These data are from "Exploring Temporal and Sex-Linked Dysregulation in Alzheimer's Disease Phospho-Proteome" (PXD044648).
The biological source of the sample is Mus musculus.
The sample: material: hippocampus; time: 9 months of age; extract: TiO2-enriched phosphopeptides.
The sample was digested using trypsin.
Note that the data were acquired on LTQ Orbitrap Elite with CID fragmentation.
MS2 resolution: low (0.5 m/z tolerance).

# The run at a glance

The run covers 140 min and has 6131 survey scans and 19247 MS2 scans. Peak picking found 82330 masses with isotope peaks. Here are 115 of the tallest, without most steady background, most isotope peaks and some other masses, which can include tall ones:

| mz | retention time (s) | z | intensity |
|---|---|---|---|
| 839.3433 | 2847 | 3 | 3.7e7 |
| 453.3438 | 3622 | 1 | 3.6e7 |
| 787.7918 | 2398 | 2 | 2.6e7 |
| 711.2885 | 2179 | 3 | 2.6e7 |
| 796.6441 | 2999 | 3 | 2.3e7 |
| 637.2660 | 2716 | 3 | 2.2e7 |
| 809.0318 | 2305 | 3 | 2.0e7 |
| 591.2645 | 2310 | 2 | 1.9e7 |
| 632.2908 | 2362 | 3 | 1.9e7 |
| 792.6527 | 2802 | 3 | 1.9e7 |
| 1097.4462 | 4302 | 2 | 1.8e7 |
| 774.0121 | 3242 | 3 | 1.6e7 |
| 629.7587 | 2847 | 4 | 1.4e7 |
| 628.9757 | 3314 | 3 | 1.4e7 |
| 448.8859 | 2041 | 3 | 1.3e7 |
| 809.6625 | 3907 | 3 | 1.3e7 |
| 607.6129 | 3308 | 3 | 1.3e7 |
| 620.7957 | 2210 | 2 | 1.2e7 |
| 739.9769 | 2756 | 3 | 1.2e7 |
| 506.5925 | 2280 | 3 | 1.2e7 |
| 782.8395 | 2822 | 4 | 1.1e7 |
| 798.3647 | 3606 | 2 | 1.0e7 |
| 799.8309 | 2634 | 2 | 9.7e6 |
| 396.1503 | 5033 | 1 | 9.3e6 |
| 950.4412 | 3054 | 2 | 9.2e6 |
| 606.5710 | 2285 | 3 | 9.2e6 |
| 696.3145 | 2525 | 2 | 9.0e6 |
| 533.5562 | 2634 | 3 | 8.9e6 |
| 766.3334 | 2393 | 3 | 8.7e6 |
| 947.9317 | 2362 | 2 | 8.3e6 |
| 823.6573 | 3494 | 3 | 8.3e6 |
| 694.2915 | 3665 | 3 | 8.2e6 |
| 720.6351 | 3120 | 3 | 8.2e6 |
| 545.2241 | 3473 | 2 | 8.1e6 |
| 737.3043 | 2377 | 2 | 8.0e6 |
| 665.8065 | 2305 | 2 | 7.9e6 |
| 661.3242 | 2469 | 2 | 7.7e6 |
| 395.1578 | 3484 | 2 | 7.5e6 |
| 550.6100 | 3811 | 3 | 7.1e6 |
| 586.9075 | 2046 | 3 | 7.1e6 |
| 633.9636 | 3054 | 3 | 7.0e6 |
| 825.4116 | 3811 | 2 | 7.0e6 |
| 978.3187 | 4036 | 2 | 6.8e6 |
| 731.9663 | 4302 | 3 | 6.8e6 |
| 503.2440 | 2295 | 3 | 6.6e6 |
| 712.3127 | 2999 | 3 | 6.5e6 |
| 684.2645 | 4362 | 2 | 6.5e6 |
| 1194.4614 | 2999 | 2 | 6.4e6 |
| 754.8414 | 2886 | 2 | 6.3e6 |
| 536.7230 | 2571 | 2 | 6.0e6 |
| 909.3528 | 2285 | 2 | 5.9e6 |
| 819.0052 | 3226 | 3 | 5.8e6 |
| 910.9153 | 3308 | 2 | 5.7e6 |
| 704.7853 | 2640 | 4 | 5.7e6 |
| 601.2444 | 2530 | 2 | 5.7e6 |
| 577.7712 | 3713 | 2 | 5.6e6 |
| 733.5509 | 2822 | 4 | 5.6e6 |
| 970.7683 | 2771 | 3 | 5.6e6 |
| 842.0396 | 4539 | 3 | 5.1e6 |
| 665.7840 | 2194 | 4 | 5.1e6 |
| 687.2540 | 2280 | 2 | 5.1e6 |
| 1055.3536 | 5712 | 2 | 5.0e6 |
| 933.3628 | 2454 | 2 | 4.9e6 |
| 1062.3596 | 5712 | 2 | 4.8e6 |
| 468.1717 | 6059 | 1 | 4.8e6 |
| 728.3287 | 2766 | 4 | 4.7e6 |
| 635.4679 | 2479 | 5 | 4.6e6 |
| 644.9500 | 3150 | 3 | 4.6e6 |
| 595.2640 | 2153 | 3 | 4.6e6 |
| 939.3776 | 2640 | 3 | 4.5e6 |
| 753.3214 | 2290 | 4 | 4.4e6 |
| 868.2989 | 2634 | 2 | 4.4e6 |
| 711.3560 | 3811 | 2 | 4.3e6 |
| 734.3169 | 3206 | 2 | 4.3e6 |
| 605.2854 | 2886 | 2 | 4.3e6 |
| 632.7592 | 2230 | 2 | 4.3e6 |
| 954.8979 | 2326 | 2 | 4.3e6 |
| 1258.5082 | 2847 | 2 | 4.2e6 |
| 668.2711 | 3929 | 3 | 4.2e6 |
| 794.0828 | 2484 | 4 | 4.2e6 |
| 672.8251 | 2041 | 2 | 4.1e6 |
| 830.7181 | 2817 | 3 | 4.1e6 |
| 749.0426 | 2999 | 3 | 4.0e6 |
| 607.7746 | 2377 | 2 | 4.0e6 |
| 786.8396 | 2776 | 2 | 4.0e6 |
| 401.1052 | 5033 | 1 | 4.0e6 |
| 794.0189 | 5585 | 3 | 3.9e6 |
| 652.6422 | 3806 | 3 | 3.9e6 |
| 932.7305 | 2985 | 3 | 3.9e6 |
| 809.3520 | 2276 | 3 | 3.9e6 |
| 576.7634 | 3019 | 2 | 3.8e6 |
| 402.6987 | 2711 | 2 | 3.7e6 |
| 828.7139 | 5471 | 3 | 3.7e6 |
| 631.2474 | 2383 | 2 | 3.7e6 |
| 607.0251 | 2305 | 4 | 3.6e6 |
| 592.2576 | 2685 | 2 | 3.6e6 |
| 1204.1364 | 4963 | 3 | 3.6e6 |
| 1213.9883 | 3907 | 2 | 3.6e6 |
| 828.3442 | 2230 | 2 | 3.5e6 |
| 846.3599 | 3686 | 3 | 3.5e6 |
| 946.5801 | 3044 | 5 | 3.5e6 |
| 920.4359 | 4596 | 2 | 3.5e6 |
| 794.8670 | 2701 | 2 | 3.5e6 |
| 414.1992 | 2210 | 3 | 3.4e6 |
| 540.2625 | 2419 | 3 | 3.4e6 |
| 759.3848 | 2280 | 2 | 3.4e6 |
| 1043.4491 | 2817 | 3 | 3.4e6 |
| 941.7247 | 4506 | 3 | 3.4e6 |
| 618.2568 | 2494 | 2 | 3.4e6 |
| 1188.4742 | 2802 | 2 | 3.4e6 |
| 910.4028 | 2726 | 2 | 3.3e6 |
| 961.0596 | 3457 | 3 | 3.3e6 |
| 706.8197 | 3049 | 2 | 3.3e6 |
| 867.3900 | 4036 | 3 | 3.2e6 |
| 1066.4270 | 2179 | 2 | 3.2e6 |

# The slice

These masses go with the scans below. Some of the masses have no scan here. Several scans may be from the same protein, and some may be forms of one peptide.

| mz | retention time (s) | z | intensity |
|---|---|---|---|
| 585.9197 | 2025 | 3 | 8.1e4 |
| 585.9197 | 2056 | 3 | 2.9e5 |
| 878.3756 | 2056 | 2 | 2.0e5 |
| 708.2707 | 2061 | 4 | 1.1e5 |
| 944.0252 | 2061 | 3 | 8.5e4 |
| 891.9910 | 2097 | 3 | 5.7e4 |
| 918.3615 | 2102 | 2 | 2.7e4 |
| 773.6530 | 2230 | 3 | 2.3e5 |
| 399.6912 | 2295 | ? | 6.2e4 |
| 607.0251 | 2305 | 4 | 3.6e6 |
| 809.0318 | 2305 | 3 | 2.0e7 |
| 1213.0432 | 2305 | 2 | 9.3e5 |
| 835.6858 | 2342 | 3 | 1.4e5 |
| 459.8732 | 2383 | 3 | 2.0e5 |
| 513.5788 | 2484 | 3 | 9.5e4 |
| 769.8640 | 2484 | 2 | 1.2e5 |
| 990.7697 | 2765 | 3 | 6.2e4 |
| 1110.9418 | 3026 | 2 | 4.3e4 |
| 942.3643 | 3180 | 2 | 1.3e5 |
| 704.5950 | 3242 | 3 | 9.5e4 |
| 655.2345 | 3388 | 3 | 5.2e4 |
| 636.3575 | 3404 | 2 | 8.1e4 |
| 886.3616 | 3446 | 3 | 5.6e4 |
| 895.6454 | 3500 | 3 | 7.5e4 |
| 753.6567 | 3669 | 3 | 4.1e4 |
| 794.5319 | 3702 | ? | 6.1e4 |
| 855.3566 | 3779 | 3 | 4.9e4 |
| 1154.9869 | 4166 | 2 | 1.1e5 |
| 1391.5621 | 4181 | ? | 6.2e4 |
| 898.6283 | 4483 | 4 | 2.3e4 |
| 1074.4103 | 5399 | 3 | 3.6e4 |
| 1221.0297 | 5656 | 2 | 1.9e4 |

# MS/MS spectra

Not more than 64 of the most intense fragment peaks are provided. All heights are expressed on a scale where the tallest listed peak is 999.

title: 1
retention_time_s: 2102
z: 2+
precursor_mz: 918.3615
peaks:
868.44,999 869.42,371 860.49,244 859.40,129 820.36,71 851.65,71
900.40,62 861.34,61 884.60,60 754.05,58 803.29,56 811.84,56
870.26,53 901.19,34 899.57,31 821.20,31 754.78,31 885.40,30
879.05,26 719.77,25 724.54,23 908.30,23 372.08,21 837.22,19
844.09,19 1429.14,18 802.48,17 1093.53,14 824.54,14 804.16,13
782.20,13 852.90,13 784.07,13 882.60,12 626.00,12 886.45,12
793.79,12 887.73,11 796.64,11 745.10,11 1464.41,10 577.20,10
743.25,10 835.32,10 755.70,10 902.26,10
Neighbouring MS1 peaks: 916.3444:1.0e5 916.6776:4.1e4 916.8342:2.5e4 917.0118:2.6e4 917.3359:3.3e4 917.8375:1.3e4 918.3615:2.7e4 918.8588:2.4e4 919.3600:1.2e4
ID: ATTDNS(ph)PS(ph)SKAEDGPAK (confidence 0.30); AT(ph)TDNS(ph)PSSKAEDGPAK (confidence 0.15); ATTDNS(ph)PSS(ph)KAEDGPAK (confidence 0.15); AT(ph)TDNSPS(ph)SKAEDGPAK (confidence 0.10)
The peaks do not settle the modification site.
Protein: Neuromodulin (Gap43, P06837), if the peptide is right
Assignments, assuming the first: y4 372.08; y13++ 724.54; y9-H2O 884.60

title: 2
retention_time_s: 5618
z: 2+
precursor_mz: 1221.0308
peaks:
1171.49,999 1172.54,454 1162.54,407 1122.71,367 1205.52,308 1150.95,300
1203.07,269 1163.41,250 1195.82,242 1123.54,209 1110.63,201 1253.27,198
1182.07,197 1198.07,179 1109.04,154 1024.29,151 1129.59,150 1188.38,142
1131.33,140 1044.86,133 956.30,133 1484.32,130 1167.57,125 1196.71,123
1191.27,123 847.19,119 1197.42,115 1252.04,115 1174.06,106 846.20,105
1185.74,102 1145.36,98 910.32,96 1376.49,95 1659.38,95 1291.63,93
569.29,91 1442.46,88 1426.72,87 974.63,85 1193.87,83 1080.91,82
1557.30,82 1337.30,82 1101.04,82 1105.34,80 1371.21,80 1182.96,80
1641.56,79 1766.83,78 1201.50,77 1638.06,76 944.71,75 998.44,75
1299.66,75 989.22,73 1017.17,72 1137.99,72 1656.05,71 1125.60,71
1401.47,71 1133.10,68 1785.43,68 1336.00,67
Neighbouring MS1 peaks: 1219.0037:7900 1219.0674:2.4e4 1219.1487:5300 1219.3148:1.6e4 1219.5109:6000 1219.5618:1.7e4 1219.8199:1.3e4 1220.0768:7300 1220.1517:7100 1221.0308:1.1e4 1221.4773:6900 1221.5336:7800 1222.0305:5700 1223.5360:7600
ID: none found

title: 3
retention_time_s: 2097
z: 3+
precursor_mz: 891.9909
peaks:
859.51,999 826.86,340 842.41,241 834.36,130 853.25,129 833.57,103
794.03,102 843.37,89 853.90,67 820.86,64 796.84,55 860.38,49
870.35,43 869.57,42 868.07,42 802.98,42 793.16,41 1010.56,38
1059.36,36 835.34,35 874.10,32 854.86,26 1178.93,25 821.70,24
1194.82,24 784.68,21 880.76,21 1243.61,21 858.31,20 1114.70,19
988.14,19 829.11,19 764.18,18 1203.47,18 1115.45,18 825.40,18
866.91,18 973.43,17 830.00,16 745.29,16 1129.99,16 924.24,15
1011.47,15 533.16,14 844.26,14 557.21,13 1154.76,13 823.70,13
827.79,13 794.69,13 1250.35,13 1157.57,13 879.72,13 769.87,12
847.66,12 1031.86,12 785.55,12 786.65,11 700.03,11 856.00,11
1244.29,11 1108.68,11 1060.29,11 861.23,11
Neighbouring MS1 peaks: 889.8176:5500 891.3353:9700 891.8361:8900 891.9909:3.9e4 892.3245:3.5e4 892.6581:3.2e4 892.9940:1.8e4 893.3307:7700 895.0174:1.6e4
ID: AVEEQGDDQDS(ph)EKS(ph)KPAGS(ph)DGER (confidence 0.95)
Protein: Heterogeneous nuclear ribonucleoprotein U-like protein 2 (Hnrnpul2, Q00PI9)
Assignments: y13++ 794.03; b22+++ 834.36; precursor-H3PO4+++ 859.51; y18-H3PO4++ 1010.56; y20-H2O++ 1178.93; y21-H2O++ 1243.61

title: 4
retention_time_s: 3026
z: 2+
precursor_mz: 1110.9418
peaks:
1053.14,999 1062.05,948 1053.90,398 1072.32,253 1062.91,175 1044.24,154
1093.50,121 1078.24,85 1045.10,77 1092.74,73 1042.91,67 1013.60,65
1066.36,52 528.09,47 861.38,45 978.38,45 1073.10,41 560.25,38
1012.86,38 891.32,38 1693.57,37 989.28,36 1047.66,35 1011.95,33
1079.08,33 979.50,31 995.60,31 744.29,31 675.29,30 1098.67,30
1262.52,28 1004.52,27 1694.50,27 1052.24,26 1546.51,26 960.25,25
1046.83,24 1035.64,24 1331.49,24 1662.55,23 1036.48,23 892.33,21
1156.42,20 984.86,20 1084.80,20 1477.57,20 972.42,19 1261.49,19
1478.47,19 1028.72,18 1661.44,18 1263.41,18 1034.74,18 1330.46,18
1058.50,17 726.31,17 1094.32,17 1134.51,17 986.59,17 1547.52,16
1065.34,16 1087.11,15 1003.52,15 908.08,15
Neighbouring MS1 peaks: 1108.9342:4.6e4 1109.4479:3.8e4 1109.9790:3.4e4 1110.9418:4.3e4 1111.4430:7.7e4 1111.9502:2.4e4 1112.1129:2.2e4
ID: HFQDSEFSSS(ph)QGEDENVAK (confidence 0.95)
Protein: Soluble lamin-associated protein of 75 kDa (Fam169a, Q5XG69)
Assignments: b4 528.09; y5 560.25; y6 675.29; b6 744.29; y8 861.38; b7 891.32; b7 isotope 892.33; b8-H2O 960.25; b8 978.38; b8 isotope 979.50; y10-H3PO4 1058.50; precursor-H3PO4++ 1062.05; b9 1065.34; b10-H3PO4 1134.51; y10 1156.42; b11-H3PO4 1262.52; b11-H3PO4 isotope 1263.41; b13 1546.51; b13 isotope 1547.52; y15 1693.57; y15 isotope 1694.50

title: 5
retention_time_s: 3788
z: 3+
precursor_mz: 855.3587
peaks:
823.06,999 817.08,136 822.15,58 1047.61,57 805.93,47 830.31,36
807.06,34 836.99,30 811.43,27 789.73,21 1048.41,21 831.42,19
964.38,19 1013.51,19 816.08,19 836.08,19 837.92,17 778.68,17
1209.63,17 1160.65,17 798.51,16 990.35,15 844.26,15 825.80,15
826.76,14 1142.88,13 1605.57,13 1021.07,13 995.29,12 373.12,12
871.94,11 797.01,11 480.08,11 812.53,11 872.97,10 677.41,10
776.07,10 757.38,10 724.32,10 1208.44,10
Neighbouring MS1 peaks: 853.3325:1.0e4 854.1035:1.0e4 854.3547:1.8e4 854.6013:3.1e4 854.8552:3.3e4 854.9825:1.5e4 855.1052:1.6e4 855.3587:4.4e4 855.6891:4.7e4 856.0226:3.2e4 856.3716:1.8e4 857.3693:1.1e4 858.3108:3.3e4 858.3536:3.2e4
ID: (ac)-SSLREEMDEEELDHPNAS(ph)PEK (confidence 0.90)
Protein: Isoform 2 of Putative pre-mRNA-splicing factor ATP-dependent RNA helicase DHX32 (Dhx32, Q8BZS9-2)
Assignments: y7-H3PO4 724.32; y7 822.15; precursor-H3PO4+++ 823.06; b18-H3PO4++ 1047.61

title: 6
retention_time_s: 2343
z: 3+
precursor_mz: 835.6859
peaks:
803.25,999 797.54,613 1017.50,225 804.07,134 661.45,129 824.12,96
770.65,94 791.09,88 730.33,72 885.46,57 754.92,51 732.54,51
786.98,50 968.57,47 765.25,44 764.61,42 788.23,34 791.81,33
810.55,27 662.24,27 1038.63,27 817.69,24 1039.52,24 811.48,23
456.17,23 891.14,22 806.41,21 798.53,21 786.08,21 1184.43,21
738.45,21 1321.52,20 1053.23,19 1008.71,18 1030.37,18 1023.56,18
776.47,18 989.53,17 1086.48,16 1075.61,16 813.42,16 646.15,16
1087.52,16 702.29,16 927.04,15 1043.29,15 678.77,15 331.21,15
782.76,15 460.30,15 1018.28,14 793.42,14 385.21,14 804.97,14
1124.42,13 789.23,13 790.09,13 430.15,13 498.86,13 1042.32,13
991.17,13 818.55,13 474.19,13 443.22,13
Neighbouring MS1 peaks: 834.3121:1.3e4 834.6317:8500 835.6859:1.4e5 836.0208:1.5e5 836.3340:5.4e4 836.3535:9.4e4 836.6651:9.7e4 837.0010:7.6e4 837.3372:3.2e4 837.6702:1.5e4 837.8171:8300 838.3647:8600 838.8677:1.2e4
ID: KEGDGS(ph)ATTDAAPATS(ph)PKAEEPSK (confidence 0.75); KEGDGSAT(ph)TDAAPATS(ph)PKAEEPSK (confidence 0.10); KEGDGS(ph)ATTDAAPAT(ph)SPKAEEPSK (confidence 0.05)
The peaks do not settle the modification site.
Protein: Neuromodulin (Gap43, P06837)
Assignments, assuming the first: y12++ 661.45; y14++ 732.54; y7-H2O 770.65; y7 788.23; y7 isotope 789.23; y16-H3PO4++ 791.09; precursor-H3PO4+++ 803.25; b17-H3PO4++ 810.55; y8 885.46; y17++ 891.14; y20++ 1038.63; b12-H3PO4 1086.48; b12 1184.43; y12 1321.52

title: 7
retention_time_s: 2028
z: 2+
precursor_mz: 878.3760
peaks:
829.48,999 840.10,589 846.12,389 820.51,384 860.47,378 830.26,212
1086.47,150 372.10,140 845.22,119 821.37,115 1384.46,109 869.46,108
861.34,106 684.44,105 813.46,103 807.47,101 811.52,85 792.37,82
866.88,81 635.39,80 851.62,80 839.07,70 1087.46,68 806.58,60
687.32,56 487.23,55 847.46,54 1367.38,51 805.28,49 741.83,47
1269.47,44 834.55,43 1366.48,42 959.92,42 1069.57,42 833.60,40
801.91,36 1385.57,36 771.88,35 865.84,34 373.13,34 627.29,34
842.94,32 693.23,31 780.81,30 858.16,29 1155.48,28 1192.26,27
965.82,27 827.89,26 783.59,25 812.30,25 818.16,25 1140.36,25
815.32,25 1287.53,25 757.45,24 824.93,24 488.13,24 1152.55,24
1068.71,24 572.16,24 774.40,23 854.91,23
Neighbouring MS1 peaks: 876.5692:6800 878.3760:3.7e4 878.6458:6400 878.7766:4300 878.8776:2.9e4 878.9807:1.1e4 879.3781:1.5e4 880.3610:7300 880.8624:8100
ID: ATTDNS(ph)PSSKAEDGPAK (confidence 0.95)
Protein: Neuromodulin (Gap43, P06837)
Assignments: y4 372.10; y4 isotope 373.13; y5 487.23; y5 isotope 488.13; b6-H3PO4 572.16; y13-H3PO4++ or b12++ 635.39; y13++ 684.44; y7 687.32; y14++ 741.83; y15++ 792.37; y8 815.32; precursor-H3PO4++ 829.48; precursor-H2O++ 869.46; y11 1086.47; y11 isotope 1087.46; b11 1140.36; y12-H3PO4 1155.48; b13-H2O 1366.48; b13 1384.46; b13 isotope 1385.57

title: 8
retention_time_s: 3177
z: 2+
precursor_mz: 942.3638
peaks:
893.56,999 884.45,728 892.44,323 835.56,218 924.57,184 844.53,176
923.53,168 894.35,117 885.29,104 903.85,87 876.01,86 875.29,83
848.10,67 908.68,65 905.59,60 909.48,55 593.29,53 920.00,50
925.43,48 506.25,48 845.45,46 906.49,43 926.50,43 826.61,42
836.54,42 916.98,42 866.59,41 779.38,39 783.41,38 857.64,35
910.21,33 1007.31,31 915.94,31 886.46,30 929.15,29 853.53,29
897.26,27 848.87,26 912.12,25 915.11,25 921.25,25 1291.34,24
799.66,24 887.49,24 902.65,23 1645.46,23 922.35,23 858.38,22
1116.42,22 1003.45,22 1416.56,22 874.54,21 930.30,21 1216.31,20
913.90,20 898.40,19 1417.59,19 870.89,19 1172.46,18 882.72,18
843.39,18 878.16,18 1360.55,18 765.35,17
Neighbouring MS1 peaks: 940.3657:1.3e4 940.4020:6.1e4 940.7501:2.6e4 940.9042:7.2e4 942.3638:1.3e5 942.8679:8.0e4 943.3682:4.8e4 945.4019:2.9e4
ID: THS(ph)TSSSIGS(ph)GESPFSR (confidence 0.10); THSTSSS(ph)IGS(ph)GESPFSR (confidence 0.10); THSTS(ph)SSIGS(ph)GESPFSR (confidence 0.05); THSTSS(ph)SIGS(ph)GESPFSR (confidence 0.05)
The peaks do not settle the modification site.
Protein: Protein NDRG3 (Ndrg3, Q9QYF9), if the peptide is right
Assignments, assuming the first: y4 506.25; y5 593.29; y7 779.38; b8-H3PO4 783.41; precursor-H3PO4++ 893.56; y9-H3PO4 905.59; y9-H3PO4 isotope 906.49; y9 1003.45; b10-H3PO4 1007.31; y10 1116.42; b12 1291.34

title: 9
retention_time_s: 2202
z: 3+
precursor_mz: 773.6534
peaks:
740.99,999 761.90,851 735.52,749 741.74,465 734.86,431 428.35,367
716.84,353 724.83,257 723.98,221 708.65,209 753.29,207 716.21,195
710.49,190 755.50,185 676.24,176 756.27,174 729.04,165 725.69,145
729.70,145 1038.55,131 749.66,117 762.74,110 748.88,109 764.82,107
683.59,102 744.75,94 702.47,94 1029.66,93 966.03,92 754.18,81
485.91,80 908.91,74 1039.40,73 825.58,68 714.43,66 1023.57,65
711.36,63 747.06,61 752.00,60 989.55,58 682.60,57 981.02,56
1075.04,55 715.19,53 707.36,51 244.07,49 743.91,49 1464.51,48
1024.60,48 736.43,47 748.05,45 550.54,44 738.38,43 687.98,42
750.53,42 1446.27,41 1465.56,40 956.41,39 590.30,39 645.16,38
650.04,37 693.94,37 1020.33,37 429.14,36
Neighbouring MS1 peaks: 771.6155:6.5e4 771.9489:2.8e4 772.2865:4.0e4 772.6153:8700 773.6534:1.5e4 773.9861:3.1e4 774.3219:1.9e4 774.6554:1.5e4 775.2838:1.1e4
ID: ATTDNS(ph)PSS(ph)KAEDGPAKEEPK (confidence 0.65); ATTDNS(ph)PS(ph)SKAEDGPAKEEPK (confidence 0.25); ATTDNSPS(ph)S(ph)KAEDGPAKEEPK (confidence 0.05)
The peaks do not settle the modification site.
Protein: Neuromodulin (Gap43, P06837)
Assignments, assuming the first: y2 244.07; y8++ 428.35; y9++ or y14-H3PO4+++ 485.91; y19-H2O+++ 710.49; b13-H2O++ 723.98; precursor-H3PO4+++ 740.99; y15++ 825.58; y16++ 908.91; y17++ 966.03; b19-H3PO4++ 989.55; y18++ 1023.57; b19-H2O++ 1029.66; b19++ 1038.55; b13 1464.51

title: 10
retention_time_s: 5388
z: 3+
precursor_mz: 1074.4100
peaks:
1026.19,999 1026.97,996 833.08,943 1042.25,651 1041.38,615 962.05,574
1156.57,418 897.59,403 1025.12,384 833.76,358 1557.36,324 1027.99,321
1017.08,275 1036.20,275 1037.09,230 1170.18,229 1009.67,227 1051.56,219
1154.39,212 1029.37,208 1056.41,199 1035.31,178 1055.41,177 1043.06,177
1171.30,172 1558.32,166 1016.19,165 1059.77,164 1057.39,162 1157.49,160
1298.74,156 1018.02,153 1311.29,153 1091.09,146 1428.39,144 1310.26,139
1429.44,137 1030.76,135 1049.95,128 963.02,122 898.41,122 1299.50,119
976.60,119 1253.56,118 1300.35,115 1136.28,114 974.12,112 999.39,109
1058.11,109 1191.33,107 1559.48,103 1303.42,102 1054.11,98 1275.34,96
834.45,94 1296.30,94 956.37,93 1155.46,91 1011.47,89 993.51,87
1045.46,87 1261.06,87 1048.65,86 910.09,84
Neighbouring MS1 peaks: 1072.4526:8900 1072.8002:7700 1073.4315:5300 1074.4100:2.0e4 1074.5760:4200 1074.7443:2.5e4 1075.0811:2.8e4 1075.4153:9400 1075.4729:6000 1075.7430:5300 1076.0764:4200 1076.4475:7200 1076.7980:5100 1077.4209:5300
ID: TS(ph)ESS(ph)EEFLEEEPEQGVIDFEDESGDK (confidence 0.25); TSES(ph)S(ph)EEFLEEEPEQGVIDFEDESGDK (confidence 0.25); TS(ph)ES(ph)SEEFLEEEPEQGVIDFEDESGDK (confidence 0.25)
The peaks do not settle the modification site.
Protein: Soluble lamin-associated protein of 75 kDa (Fam169a, Q5XG69), if the peptide is right
Assignments, assuming the first: y15++ 833.08; y16++ 897.59; b7 910.09; b15++ 956.37; y17++ 962.05; y18++ 1026.19; y9 1041.38; b18++ 1091.09; y10 1154.39; y10 isotope 1155.46; y20++ 1156.57; b9 1170.18; b9 isotope 1171.30; y11 1253.56; b11 1428.39; b11 isotope 1429.44; b12 1557.36; b12 isotope 1558.32

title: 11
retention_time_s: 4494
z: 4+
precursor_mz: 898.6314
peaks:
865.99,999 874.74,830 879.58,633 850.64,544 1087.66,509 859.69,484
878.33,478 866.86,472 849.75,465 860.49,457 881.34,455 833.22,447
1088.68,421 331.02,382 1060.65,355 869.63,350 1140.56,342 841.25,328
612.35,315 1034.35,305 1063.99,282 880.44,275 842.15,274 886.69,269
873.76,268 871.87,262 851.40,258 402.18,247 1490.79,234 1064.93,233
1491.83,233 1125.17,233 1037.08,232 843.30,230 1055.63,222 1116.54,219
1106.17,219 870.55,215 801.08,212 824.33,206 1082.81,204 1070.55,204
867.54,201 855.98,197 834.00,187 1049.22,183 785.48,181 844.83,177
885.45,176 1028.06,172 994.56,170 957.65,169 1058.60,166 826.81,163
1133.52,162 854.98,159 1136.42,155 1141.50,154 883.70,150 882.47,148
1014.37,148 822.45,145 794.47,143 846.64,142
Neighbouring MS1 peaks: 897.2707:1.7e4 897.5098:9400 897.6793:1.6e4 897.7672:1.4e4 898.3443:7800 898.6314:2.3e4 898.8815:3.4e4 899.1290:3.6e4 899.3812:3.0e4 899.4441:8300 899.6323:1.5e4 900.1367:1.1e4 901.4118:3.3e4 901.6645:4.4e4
ID: YMAENPTAGVVQEEEEDNLEY(ph)DSDGNPIAPSK (confidence 0.60); YMAENPTAGVVQEEEEDNLEYDS(ph)DGNPIAPSK (confidence 0.30)
The peaks do not settle the modification site.
Protein: ATP-dependent RNA helicase DDX42 (Ddx42, Q810A7)
Assignments, assuming the first: y3 331.02; y4 402.18; y6 612.35; y15++ 850.64; b8 878.33; y18-H2O++ 1028.06; b10 1034.35; y18++ 1037.08; b19++ 1060.65; b20++ 1125.17; b11 1133.52; b26++ 1490.79

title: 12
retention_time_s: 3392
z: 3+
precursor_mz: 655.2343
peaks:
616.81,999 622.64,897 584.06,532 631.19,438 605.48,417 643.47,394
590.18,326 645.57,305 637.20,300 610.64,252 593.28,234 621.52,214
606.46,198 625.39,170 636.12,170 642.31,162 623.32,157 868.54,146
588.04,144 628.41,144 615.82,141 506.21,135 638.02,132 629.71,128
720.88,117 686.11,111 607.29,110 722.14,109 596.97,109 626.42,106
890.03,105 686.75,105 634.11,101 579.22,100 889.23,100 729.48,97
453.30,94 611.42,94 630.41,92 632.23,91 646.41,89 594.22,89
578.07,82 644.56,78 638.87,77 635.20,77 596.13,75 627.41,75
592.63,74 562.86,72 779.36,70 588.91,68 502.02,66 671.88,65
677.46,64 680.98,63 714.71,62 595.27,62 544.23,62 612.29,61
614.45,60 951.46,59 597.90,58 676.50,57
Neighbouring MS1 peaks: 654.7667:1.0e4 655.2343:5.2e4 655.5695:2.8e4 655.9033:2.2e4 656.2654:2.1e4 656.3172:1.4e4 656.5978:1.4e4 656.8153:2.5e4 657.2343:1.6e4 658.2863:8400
ID: no peptide assigned

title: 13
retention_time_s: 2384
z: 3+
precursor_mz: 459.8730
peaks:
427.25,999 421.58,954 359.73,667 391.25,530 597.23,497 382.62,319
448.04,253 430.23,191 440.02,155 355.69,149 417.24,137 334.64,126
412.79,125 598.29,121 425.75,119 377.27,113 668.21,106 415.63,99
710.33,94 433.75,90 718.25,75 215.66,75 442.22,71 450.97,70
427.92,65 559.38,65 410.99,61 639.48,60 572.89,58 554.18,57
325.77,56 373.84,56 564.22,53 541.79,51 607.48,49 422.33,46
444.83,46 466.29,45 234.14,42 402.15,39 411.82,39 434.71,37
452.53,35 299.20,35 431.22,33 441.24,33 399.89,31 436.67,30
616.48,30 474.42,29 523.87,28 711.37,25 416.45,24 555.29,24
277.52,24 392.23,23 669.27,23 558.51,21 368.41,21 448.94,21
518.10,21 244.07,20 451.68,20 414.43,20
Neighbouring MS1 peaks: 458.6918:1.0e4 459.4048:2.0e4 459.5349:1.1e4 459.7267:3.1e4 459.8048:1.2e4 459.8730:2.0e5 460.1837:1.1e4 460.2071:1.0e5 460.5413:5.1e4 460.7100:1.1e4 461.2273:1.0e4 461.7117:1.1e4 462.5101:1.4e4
ID: GHTEENLS(ph)PVSK (confidence 0.99)
Protein: Soluble lamin-associated protein of 75 kDa (Fam169a, Q5XG69)
Assignments: y2 234.14; b6++ 334.64; y6++ 355.69; b7++ 391.25; y7++ 412.79; b8-H3PO4++ 425.75; precursor-H3PO4+++ 427.25; y4 430.23; y4 isotope 431.22; b5 554.18; b5 isotope 555.29; y5 597.23; y5 isotope 598.29; b6 668.21; b6 isotope 669.27; y6 710.33; y6 isotope 711.37

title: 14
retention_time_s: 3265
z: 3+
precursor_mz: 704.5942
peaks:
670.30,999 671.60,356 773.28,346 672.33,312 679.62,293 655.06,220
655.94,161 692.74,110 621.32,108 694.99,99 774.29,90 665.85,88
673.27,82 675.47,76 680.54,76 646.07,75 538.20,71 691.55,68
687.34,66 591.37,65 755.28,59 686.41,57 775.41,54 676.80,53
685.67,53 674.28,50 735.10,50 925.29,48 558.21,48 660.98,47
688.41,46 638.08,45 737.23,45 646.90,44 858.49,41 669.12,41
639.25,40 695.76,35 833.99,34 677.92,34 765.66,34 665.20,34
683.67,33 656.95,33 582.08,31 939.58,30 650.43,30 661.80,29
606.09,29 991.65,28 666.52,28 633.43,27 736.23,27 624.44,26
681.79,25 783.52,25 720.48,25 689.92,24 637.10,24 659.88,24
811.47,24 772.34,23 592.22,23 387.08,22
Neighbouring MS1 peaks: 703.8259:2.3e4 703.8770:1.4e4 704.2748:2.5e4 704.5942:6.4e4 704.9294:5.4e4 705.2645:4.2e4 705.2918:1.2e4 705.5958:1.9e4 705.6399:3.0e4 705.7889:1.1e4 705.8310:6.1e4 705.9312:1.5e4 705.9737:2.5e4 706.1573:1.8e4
ID: no reliable match

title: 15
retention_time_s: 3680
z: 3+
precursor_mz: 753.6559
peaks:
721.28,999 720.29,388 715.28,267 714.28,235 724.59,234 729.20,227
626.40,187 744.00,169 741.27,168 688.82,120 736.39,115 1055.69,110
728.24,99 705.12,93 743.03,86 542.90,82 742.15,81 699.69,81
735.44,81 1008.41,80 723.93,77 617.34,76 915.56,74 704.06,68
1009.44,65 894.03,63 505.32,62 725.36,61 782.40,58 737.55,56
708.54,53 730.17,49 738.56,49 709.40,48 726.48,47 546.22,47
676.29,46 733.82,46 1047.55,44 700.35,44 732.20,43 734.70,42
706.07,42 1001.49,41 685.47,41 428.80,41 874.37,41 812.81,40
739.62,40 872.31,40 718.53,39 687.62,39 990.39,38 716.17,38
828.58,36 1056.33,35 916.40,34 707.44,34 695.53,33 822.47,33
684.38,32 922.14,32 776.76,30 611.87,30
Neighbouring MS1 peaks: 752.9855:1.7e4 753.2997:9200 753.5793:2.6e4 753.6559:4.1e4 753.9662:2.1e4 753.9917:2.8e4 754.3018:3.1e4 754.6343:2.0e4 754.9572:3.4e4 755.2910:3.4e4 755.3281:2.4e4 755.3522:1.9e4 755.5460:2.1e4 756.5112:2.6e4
ID: ASVGDSSQEFS(ph)PIQEAQQDR (confidence 0.99)
Protein: AP-4 complex accessory subunit RUSC2 (Rusc2, Q80U22)
Assignments: y9++ 542.90; y4 546.22; y5 617.34; y10++ 626.40; y11++ 699.69; b8-H2O 714.28; b8-NH3 or y12-H3PO4++ 715.28; precursor-H3PO4+++ 721.28; y6-H2O 728.24; b8 732.20; y7 874.37; y15++ 915.56; b10 1008.41; b10 isotope 1009.44

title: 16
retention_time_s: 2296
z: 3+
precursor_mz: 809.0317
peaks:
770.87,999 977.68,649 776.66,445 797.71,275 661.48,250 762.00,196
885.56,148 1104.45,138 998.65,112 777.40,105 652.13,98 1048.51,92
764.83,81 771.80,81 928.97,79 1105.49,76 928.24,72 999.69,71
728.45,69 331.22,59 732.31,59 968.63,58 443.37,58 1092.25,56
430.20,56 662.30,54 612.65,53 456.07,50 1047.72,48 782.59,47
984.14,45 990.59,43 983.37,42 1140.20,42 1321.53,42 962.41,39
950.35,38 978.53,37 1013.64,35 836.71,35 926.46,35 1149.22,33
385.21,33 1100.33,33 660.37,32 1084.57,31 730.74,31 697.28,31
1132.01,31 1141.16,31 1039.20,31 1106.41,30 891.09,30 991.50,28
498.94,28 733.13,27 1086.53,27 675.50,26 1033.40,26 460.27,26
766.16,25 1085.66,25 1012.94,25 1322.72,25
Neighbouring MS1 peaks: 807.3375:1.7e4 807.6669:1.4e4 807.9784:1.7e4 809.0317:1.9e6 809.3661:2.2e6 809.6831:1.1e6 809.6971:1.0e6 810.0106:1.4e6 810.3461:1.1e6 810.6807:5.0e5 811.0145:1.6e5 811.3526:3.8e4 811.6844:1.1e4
ID: KEGDGSATTDAAPATS(ph)PKAEEPSK (confidence 0.90); KEGDGSATTDAAPAT(ph)SPKAEEPSK (confidence 0.10)
The peaks do not settle the modification site.
Protein: Neuromodulin (Gap43, P06837)
Assignments, assuming the first: y3 331.22; b4 430.20; y4 460.27; y6 660.37; y12++ 661.48; y14++ 732.31; b16-H2O++ 762.00; b16++ 770.87; precursor-H3PO4+++ 776.66; y8 885.56; y17++ 891.09; y18++ 926.46; b10 962.41; y20++ 998.65; b11 1033.40; y22++ 1084.57; b12-H2O 1086.53; b12 1104.45; b12 isotope 1105.49; y23++ 1149.22; y12 1321.53; y12 isotope 1322.72

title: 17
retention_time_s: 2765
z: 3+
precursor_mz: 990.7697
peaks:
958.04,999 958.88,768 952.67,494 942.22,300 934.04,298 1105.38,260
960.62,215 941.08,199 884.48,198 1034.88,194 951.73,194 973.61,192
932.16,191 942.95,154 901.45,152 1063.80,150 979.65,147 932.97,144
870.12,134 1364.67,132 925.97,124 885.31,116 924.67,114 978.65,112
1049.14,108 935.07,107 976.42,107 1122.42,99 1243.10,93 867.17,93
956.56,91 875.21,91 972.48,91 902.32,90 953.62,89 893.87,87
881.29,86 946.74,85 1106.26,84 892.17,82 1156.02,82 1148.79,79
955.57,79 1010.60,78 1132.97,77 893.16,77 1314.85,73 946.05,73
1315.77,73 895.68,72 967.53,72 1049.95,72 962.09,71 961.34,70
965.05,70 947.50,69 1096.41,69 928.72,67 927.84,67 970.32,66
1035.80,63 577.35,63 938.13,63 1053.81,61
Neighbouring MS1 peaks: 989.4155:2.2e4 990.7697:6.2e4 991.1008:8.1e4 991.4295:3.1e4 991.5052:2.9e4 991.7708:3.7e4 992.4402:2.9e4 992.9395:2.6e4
ID: AVSNDNEDTNGDGVHEITSRDS(ph)PVHPK (confidence 0.70); AVSNDNEDTNGDGVHEITS(ph)RDSPVHPK (confidence 0.15); AVSNDNEDTNGDGVHEIT(ph)SRDSPVHPK (confidence 0.05)
The peaks do not settle the modification site.
Protein: Jouberin (Ahi1, Q8K3E5)
Assignments, assuming the first: y5 577.35; y23+++ 867.17; y15++ 870.12; b17++ 884.48; b18-H2O++ 925.97; b26+++ 942.22; precursor-H3PO4+++ 958.04; b19++ 978.65; y19++ 1063.80; b22-H3PO4++ 1148.79

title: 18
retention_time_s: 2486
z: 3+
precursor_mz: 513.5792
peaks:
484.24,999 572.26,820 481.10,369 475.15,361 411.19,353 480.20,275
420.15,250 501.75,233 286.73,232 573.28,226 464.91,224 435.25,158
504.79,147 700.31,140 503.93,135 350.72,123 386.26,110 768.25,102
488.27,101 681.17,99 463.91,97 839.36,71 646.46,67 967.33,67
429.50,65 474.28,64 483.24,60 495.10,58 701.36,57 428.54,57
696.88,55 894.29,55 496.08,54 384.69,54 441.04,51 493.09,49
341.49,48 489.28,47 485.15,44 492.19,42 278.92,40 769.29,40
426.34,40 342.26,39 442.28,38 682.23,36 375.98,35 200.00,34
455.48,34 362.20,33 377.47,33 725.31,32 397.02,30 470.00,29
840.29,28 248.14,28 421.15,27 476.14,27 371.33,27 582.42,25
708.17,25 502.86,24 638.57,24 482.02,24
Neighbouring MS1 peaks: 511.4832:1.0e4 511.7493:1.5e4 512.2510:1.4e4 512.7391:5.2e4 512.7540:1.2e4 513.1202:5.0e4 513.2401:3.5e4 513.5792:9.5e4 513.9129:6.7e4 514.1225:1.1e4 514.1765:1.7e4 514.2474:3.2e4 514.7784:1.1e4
ID: S(ph)REDLSAQPVQTK (confidence 0.85); SREDLS(ph)AQPVQTK (confidence 0.10)
The peaks do not settle the modification site.
Protein: Tight junction protein 1 (Tjp1, P39447)
Assignments, assuming the first: y2 248.14; y5++ 286.73; y6++ 350.72; b7-H3PO4++ 371.33; b6++ 384.69; y7++ 386.26; b7-H2O++ 411.19; b7++ 420.15; b8-H3PO4++ 435.25; y4 475.15; y4 isotope 476.14; precursor-H3PO4+++ 481.10; b8++ 484.24; y5 572.26; y5 isotope 573.28; b5 681.17; b5 isotope 682.23; b12++ 696.88; y6 700.31; y6 isotope 701.36; b6 768.25; b6 isotope 769.29; b7 839.36; b7 isotope 840.29; b8 967.33

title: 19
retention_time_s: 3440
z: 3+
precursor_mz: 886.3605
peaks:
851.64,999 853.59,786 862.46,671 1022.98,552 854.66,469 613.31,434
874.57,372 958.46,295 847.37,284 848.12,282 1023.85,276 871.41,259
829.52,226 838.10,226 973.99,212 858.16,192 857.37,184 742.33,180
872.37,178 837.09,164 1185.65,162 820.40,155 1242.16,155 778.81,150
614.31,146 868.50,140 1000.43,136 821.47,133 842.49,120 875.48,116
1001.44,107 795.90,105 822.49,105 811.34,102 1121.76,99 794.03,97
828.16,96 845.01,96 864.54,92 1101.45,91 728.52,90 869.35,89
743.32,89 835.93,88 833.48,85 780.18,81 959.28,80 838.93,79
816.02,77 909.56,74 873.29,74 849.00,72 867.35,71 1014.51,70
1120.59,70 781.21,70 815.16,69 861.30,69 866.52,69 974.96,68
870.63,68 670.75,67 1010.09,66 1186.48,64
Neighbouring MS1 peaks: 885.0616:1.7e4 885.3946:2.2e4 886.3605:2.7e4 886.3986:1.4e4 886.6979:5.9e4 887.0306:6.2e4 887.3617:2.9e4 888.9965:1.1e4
ID: YHHVNS(ph)YDEDDTTEEEPVEIR (confidence 0.80); YHHVNSY(ph)DEDDTTEEEPVEIR (confidence 0.10); Y(ph)HHVNSYDEDDTTEEEPVEIR (confidence 0.05)
The peaks do not settle the modification site.
Protein: Microtubule-associated serine/threonine-protein kinase 1 (Mast1, Q9R1L5)
Assignments, assuming the first: y5 613.31; y5 isotope 614.31; b10++ 670.75; b11++ 728.52; y6 742.33; y6 isotope 743.32; b12++ 778.81; b13-H2O++ 820.40; b13++ 829.52; b14-H3PO4++ 845.01; precursor-H3PO4+++ 853.59; y7 871.41; y7 isotope 872.37; b15-H3PO4++ 909.56; b15++ 958.46; b16-H3PO4++ 973.99; y8 1000.43; y8 isotope 1001.44; b16++ 1022.98; y9 1101.45; b19++ 1185.65; b20++ 1242.16

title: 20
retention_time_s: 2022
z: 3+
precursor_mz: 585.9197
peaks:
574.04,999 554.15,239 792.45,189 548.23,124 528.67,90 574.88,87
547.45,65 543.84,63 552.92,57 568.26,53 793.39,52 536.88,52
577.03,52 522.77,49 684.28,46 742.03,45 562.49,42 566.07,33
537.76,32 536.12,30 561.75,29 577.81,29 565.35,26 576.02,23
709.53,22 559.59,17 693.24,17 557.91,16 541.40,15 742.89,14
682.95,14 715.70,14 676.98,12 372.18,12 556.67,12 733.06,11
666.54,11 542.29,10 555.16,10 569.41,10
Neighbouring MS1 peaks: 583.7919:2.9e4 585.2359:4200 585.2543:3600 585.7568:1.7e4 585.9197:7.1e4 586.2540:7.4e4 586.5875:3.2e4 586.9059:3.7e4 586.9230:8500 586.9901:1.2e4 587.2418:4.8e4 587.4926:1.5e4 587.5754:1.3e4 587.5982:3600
ID: ATTDNS(ph)PSSKAEDGPAK (confidence 0.85)
Protein: Neuromodulin (Gap43, P06837)
Assignments: y15+++ 528.67; y11++ 543.84; y14++ 742.03; y15++ 792.45

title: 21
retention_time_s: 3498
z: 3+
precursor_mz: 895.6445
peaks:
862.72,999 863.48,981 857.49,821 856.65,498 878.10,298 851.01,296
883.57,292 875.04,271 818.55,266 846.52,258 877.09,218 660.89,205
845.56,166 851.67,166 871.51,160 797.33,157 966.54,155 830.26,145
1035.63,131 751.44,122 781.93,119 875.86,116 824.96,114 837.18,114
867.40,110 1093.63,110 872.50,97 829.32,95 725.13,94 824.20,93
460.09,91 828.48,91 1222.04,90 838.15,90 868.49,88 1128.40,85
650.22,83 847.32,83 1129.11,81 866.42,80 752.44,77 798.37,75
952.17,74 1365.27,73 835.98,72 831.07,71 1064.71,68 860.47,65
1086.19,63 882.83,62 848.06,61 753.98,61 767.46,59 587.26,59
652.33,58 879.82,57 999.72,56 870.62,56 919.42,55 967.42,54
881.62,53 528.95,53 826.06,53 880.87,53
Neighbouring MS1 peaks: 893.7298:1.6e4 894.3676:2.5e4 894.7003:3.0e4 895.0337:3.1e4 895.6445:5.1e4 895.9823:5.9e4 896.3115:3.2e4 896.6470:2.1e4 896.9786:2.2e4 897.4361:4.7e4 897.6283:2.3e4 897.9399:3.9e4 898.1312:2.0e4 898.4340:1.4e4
ID: ETC(cam)S(ph)PVS(ph)EGEEFSS(ph)PATNTC(cam)GAK (confidence 0.50); ET(ph)C(cam)S(ph)PVSEGEEFSS(ph)PATNTC(cam)GAK (confidence 0.20); ETC(cam)S(ph)PVS(ph)EGEEFS(ph)SPATNTC(cam)GAK (confidence 0.15); ET(ph)C(cam)SPVS(ph)EGEEFSS(ph)PATNTC(cam)GAK (confidence 0.05)
The peaks do not settle the modification site.
Protein: Solute carrier family 7 member 14 (Slc7a14, Q8BXR1)
Assignments, assuming the first: b4-H3PO4 or y9++ 460.09; y11++ 587.26; y6 650.22; y12++ 660.89; y13++ 725.13; y7 or b13-H3PO4++ 751.44; y15++ 818.55; precursor-H3PO4+++ 862.72; y16++ 882.83; y9 919.42; b8-H3PO4 952.17; y17++ 966.54; y19++ 1064.71; b11 1365.27

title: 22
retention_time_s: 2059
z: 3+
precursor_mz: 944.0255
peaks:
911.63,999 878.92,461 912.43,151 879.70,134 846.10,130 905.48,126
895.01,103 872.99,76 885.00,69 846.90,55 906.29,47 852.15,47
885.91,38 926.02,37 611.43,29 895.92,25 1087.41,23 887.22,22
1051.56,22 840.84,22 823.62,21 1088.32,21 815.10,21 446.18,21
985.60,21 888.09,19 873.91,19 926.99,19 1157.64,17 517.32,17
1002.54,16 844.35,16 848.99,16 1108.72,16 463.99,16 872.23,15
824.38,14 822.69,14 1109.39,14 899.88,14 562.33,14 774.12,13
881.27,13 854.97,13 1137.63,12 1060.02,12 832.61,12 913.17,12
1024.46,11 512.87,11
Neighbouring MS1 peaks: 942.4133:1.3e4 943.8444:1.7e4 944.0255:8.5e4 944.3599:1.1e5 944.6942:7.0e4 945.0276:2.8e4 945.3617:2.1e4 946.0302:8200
ID: AVEEQGDDQDS(ph)EKS(ph)KPAGS(ph)DGERR (confidence 0.85)
Protein: Heterogeneous nuclear ribonucleoprotein U-like protein 2 (Hnrnpul2, Q00PI9)
Assignments: y11-H3PO4++ 611.43; y14-H3PO4++ 823.62; b15-H2O++ 895.01; precursor-H3PO4+++ 911.63; b10 1087.41

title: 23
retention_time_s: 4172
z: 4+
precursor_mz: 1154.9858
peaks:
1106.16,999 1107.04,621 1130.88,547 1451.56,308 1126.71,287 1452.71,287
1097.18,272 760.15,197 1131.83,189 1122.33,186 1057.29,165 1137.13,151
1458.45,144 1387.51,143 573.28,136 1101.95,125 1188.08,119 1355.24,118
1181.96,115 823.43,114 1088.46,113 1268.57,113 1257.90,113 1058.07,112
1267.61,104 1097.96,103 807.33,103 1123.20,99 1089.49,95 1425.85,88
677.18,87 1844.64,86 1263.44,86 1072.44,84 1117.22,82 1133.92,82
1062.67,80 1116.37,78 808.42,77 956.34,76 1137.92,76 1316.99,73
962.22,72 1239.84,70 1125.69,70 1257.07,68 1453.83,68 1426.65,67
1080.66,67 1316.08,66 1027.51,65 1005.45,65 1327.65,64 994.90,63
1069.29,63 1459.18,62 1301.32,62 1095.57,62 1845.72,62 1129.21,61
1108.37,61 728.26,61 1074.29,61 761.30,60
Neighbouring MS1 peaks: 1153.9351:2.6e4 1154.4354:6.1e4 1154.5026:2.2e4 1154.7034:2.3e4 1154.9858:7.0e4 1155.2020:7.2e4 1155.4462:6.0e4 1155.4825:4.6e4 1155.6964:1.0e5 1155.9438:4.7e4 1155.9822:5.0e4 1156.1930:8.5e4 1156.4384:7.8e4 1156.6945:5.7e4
ID: unidentified

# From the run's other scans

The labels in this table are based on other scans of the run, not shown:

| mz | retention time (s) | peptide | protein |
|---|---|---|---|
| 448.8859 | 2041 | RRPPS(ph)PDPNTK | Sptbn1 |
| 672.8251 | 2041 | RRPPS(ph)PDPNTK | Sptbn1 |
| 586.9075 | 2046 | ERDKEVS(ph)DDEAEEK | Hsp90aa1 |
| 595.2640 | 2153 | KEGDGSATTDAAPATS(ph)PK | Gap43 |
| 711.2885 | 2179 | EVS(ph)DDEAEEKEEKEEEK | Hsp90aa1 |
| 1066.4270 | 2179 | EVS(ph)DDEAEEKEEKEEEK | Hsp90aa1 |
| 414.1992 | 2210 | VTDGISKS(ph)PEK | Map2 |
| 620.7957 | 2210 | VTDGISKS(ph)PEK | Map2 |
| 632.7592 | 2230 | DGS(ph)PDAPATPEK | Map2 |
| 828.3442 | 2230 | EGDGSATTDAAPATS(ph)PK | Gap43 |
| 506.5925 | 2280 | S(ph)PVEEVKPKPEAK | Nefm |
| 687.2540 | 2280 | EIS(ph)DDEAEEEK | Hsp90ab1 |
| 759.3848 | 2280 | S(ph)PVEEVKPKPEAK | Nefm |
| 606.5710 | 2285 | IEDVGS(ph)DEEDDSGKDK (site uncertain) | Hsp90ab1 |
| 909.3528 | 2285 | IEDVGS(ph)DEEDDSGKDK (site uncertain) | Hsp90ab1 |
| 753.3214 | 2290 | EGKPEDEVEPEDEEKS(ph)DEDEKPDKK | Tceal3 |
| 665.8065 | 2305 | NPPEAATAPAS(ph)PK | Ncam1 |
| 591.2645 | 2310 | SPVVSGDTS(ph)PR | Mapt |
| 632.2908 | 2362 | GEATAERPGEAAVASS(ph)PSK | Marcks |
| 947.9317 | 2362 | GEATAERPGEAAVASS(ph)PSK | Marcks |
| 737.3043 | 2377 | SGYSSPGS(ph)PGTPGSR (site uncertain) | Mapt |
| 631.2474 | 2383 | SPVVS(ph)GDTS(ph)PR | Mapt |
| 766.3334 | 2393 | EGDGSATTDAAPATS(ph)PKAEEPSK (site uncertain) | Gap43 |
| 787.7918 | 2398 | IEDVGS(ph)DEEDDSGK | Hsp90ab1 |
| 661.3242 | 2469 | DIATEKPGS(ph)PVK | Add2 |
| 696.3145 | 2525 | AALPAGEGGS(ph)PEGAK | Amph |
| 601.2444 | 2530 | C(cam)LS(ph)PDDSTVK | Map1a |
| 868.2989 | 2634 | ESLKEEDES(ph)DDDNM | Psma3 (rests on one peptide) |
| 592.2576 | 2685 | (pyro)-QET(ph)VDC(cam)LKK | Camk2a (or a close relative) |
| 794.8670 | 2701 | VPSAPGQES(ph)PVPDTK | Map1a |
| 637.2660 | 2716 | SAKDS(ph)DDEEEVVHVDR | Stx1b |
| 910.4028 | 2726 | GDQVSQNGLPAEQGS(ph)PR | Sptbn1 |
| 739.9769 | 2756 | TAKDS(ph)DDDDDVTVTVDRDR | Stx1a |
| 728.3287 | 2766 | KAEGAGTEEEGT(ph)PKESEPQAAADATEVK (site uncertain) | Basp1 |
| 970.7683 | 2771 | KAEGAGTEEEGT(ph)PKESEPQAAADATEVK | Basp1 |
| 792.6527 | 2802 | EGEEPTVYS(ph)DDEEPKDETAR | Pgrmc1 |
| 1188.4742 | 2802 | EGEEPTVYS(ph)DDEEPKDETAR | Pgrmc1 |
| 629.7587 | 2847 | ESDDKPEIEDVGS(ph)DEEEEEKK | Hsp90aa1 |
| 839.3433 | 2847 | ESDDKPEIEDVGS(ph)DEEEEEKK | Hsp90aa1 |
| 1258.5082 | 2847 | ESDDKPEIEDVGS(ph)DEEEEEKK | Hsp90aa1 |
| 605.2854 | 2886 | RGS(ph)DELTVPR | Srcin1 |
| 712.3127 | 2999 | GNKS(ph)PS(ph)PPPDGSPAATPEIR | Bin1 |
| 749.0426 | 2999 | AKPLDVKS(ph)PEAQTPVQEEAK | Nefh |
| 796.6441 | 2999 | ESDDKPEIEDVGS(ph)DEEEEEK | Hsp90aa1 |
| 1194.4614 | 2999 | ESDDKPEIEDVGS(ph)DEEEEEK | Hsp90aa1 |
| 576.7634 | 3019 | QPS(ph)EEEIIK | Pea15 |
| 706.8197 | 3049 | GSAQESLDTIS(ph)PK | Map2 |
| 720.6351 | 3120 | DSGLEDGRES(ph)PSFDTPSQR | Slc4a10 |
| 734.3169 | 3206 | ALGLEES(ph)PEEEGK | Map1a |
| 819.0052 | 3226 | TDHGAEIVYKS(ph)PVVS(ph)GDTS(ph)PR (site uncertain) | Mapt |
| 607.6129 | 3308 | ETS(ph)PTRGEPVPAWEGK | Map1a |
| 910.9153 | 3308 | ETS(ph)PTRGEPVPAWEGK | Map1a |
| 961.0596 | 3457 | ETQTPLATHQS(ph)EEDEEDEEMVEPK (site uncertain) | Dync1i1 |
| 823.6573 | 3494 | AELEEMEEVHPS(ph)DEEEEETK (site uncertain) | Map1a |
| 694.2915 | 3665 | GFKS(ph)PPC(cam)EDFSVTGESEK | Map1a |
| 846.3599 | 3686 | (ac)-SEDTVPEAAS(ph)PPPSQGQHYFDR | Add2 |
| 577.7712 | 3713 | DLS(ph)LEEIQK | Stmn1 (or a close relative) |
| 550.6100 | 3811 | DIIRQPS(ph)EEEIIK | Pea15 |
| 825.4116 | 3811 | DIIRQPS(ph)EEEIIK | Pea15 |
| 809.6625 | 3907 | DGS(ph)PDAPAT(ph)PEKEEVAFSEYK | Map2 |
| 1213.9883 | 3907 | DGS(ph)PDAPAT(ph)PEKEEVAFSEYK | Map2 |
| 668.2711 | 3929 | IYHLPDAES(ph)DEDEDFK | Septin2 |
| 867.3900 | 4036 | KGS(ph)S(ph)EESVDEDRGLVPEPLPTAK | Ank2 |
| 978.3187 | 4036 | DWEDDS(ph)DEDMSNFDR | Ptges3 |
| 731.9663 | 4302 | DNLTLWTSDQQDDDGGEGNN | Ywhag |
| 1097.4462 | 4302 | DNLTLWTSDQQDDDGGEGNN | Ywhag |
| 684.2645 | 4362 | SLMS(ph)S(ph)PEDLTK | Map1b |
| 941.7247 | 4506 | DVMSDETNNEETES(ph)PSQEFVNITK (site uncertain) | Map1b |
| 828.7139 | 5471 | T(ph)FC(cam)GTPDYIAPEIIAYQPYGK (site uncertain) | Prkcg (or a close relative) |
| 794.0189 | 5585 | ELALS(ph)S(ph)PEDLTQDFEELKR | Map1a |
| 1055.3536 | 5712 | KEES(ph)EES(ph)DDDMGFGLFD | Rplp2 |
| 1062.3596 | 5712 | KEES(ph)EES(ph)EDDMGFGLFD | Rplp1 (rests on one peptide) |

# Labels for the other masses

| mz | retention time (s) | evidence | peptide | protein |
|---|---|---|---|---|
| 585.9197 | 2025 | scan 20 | ATTDNS(ph)PSSKAEDGPAK | Gap43 |
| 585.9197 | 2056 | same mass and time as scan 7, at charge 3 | ATTDNS(ph)PSSKAEDGPAK | Gap43 |
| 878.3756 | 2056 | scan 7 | ATTDNS(ph)PSSKAEDGPAK | Gap43 |
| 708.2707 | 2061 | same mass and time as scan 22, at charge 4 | AVEEQGDDQDS(ph)EKS(ph)KPAGS(ph)DGERR | Hnrnpul2 |
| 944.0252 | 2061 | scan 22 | AVEEQGDDQDS(ph)EKS(ph)KPAGS(ph)DGERR | Hnrnpul2 |
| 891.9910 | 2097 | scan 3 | AVEEQGDDQDS(ph)EKS(ph)KPAGS(ph)DGER | Hnrnpul2 |
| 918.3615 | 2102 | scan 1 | ATTDNS(ph)PS(ph)SKAEDGPAK (only a guess) | Gap43, if the peptide is right |
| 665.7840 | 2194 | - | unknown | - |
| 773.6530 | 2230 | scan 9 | ATTDNS(ph)PSS(ph)KAEDGPAKEEPK (site uncertain) | Gap43 |
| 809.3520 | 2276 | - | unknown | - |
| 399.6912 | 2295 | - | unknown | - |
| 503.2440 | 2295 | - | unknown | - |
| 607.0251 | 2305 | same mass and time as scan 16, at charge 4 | KEGDGSATTDAAPATS(ph)PKAEEPSK (site uncertain) | Gap43 |
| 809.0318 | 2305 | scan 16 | KEGDGSATTDAAPATS(ph)PKAEEPSK (site uncertain) | Gap43 |
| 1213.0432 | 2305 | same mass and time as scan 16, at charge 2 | KEGDGSATTDAAPATS(ph)PKAEEPSK (site uncertain) | Gap43 |
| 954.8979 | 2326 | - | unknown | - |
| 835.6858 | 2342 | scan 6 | KEGDGS(ph)ATTDAAPATS(ph)PKAEEPSK (site uncertain) | Gap43 |
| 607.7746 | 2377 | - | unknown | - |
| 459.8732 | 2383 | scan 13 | GHTEENLS(ph)PVSK | Fam169a |
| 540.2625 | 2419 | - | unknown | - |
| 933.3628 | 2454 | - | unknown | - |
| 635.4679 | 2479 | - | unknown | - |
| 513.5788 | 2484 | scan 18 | S(ph)REDLSAQPVQTK (site uncertain) | Tjp1 |
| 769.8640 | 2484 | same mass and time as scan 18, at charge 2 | S(ph)REDLSAQPVQTK (site uncertain) | Tjp1 |
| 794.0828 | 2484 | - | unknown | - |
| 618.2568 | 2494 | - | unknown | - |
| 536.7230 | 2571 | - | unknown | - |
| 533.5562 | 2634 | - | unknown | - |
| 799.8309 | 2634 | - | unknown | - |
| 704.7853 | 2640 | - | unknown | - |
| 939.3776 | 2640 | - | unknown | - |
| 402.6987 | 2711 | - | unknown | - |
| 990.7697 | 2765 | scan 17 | AVSNDNEDTNGDGVHEITSRDS(ph)PVHPK (site uncertain) | Ahi1 |
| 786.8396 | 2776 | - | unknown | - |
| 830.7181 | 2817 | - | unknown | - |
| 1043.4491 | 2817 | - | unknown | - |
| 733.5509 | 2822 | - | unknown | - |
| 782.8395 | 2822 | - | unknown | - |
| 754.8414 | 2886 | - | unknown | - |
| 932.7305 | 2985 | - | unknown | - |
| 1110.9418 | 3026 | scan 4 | HFQDSEFSSS(ph)QGEDENVAK | Fam169a |
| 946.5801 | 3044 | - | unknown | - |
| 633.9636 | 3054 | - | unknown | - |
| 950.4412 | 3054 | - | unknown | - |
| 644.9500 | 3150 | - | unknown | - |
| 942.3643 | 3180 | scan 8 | THS(ph)TSSSIGS(ph)GESPFSR (only a guess) | Ndrg3, if the peptide is right |
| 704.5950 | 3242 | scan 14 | unknown | - |
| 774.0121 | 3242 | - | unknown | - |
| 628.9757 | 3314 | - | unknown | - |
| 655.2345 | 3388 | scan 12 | unknown | - |
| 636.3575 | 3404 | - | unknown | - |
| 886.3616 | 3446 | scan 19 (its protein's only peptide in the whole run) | YHHVNS(ph)YDEDDTTEEEPVEIR (site uncertain) | Mast1 (rests on one peptide) |
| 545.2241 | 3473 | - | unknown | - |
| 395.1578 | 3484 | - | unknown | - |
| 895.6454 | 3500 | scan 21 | ETC(cam)S(ph)PVS(ph)EGEEFSS(ph)PATNTC(cam)GAK (site uncertain) | Slc7a14 |
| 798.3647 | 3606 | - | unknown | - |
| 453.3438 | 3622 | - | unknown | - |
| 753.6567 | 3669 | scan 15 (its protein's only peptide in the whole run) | ASVGDSSQEFS(ph)PIQEAQQDR | Rusc2 (rests on one peptide) |
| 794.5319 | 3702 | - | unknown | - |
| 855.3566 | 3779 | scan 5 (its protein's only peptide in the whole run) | (ac)-SSLREEMDEEELDHPNAS(ph)PEK | Dhx32 (rests on one peptide) |
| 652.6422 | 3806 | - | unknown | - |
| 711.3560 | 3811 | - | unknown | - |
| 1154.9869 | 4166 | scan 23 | unknown | - |
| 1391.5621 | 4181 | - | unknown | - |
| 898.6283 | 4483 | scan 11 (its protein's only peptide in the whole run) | YMAENPTAGVVQEEEEDNLEY(ph)DSDGNPIAPSK (site uncertain) | Ddx42 (rests on one peptide) |
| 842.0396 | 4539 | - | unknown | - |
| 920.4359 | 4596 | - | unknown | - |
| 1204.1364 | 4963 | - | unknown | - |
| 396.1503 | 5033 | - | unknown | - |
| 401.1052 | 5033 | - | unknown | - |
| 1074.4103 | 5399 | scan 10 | TS(ph)ESS(ph)EEFLEEEPEQGVIDFEDESGDK (only a guess) | Fam169a, if the peptide is right |
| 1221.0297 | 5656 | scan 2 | unknown | - |
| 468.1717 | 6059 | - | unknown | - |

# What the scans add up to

- Scans 3 and 22: 2 peptides of Heterogeneous nuclear ribonucleoprotein U-like protein 2 (Hnrnpul2, Q00PI9). These scans cover residues 173-196 of its 745 residues.
- Scans 4 and 13: 2 peptides of Soluble lamin-associated protein of 75 kDa (Fam169a, Q5XG69). These scans cover residues 339-357 and 505-516 of its 665 residues. Scan 10 may belong here too.
- Scans 6, 7, 9, 16 and 20: 3 peptides of Neuromodulin (Gap43, P06837). These scans cover residues 81-104 and 137-157 of its 227 residues. Scan 1 may belong here too.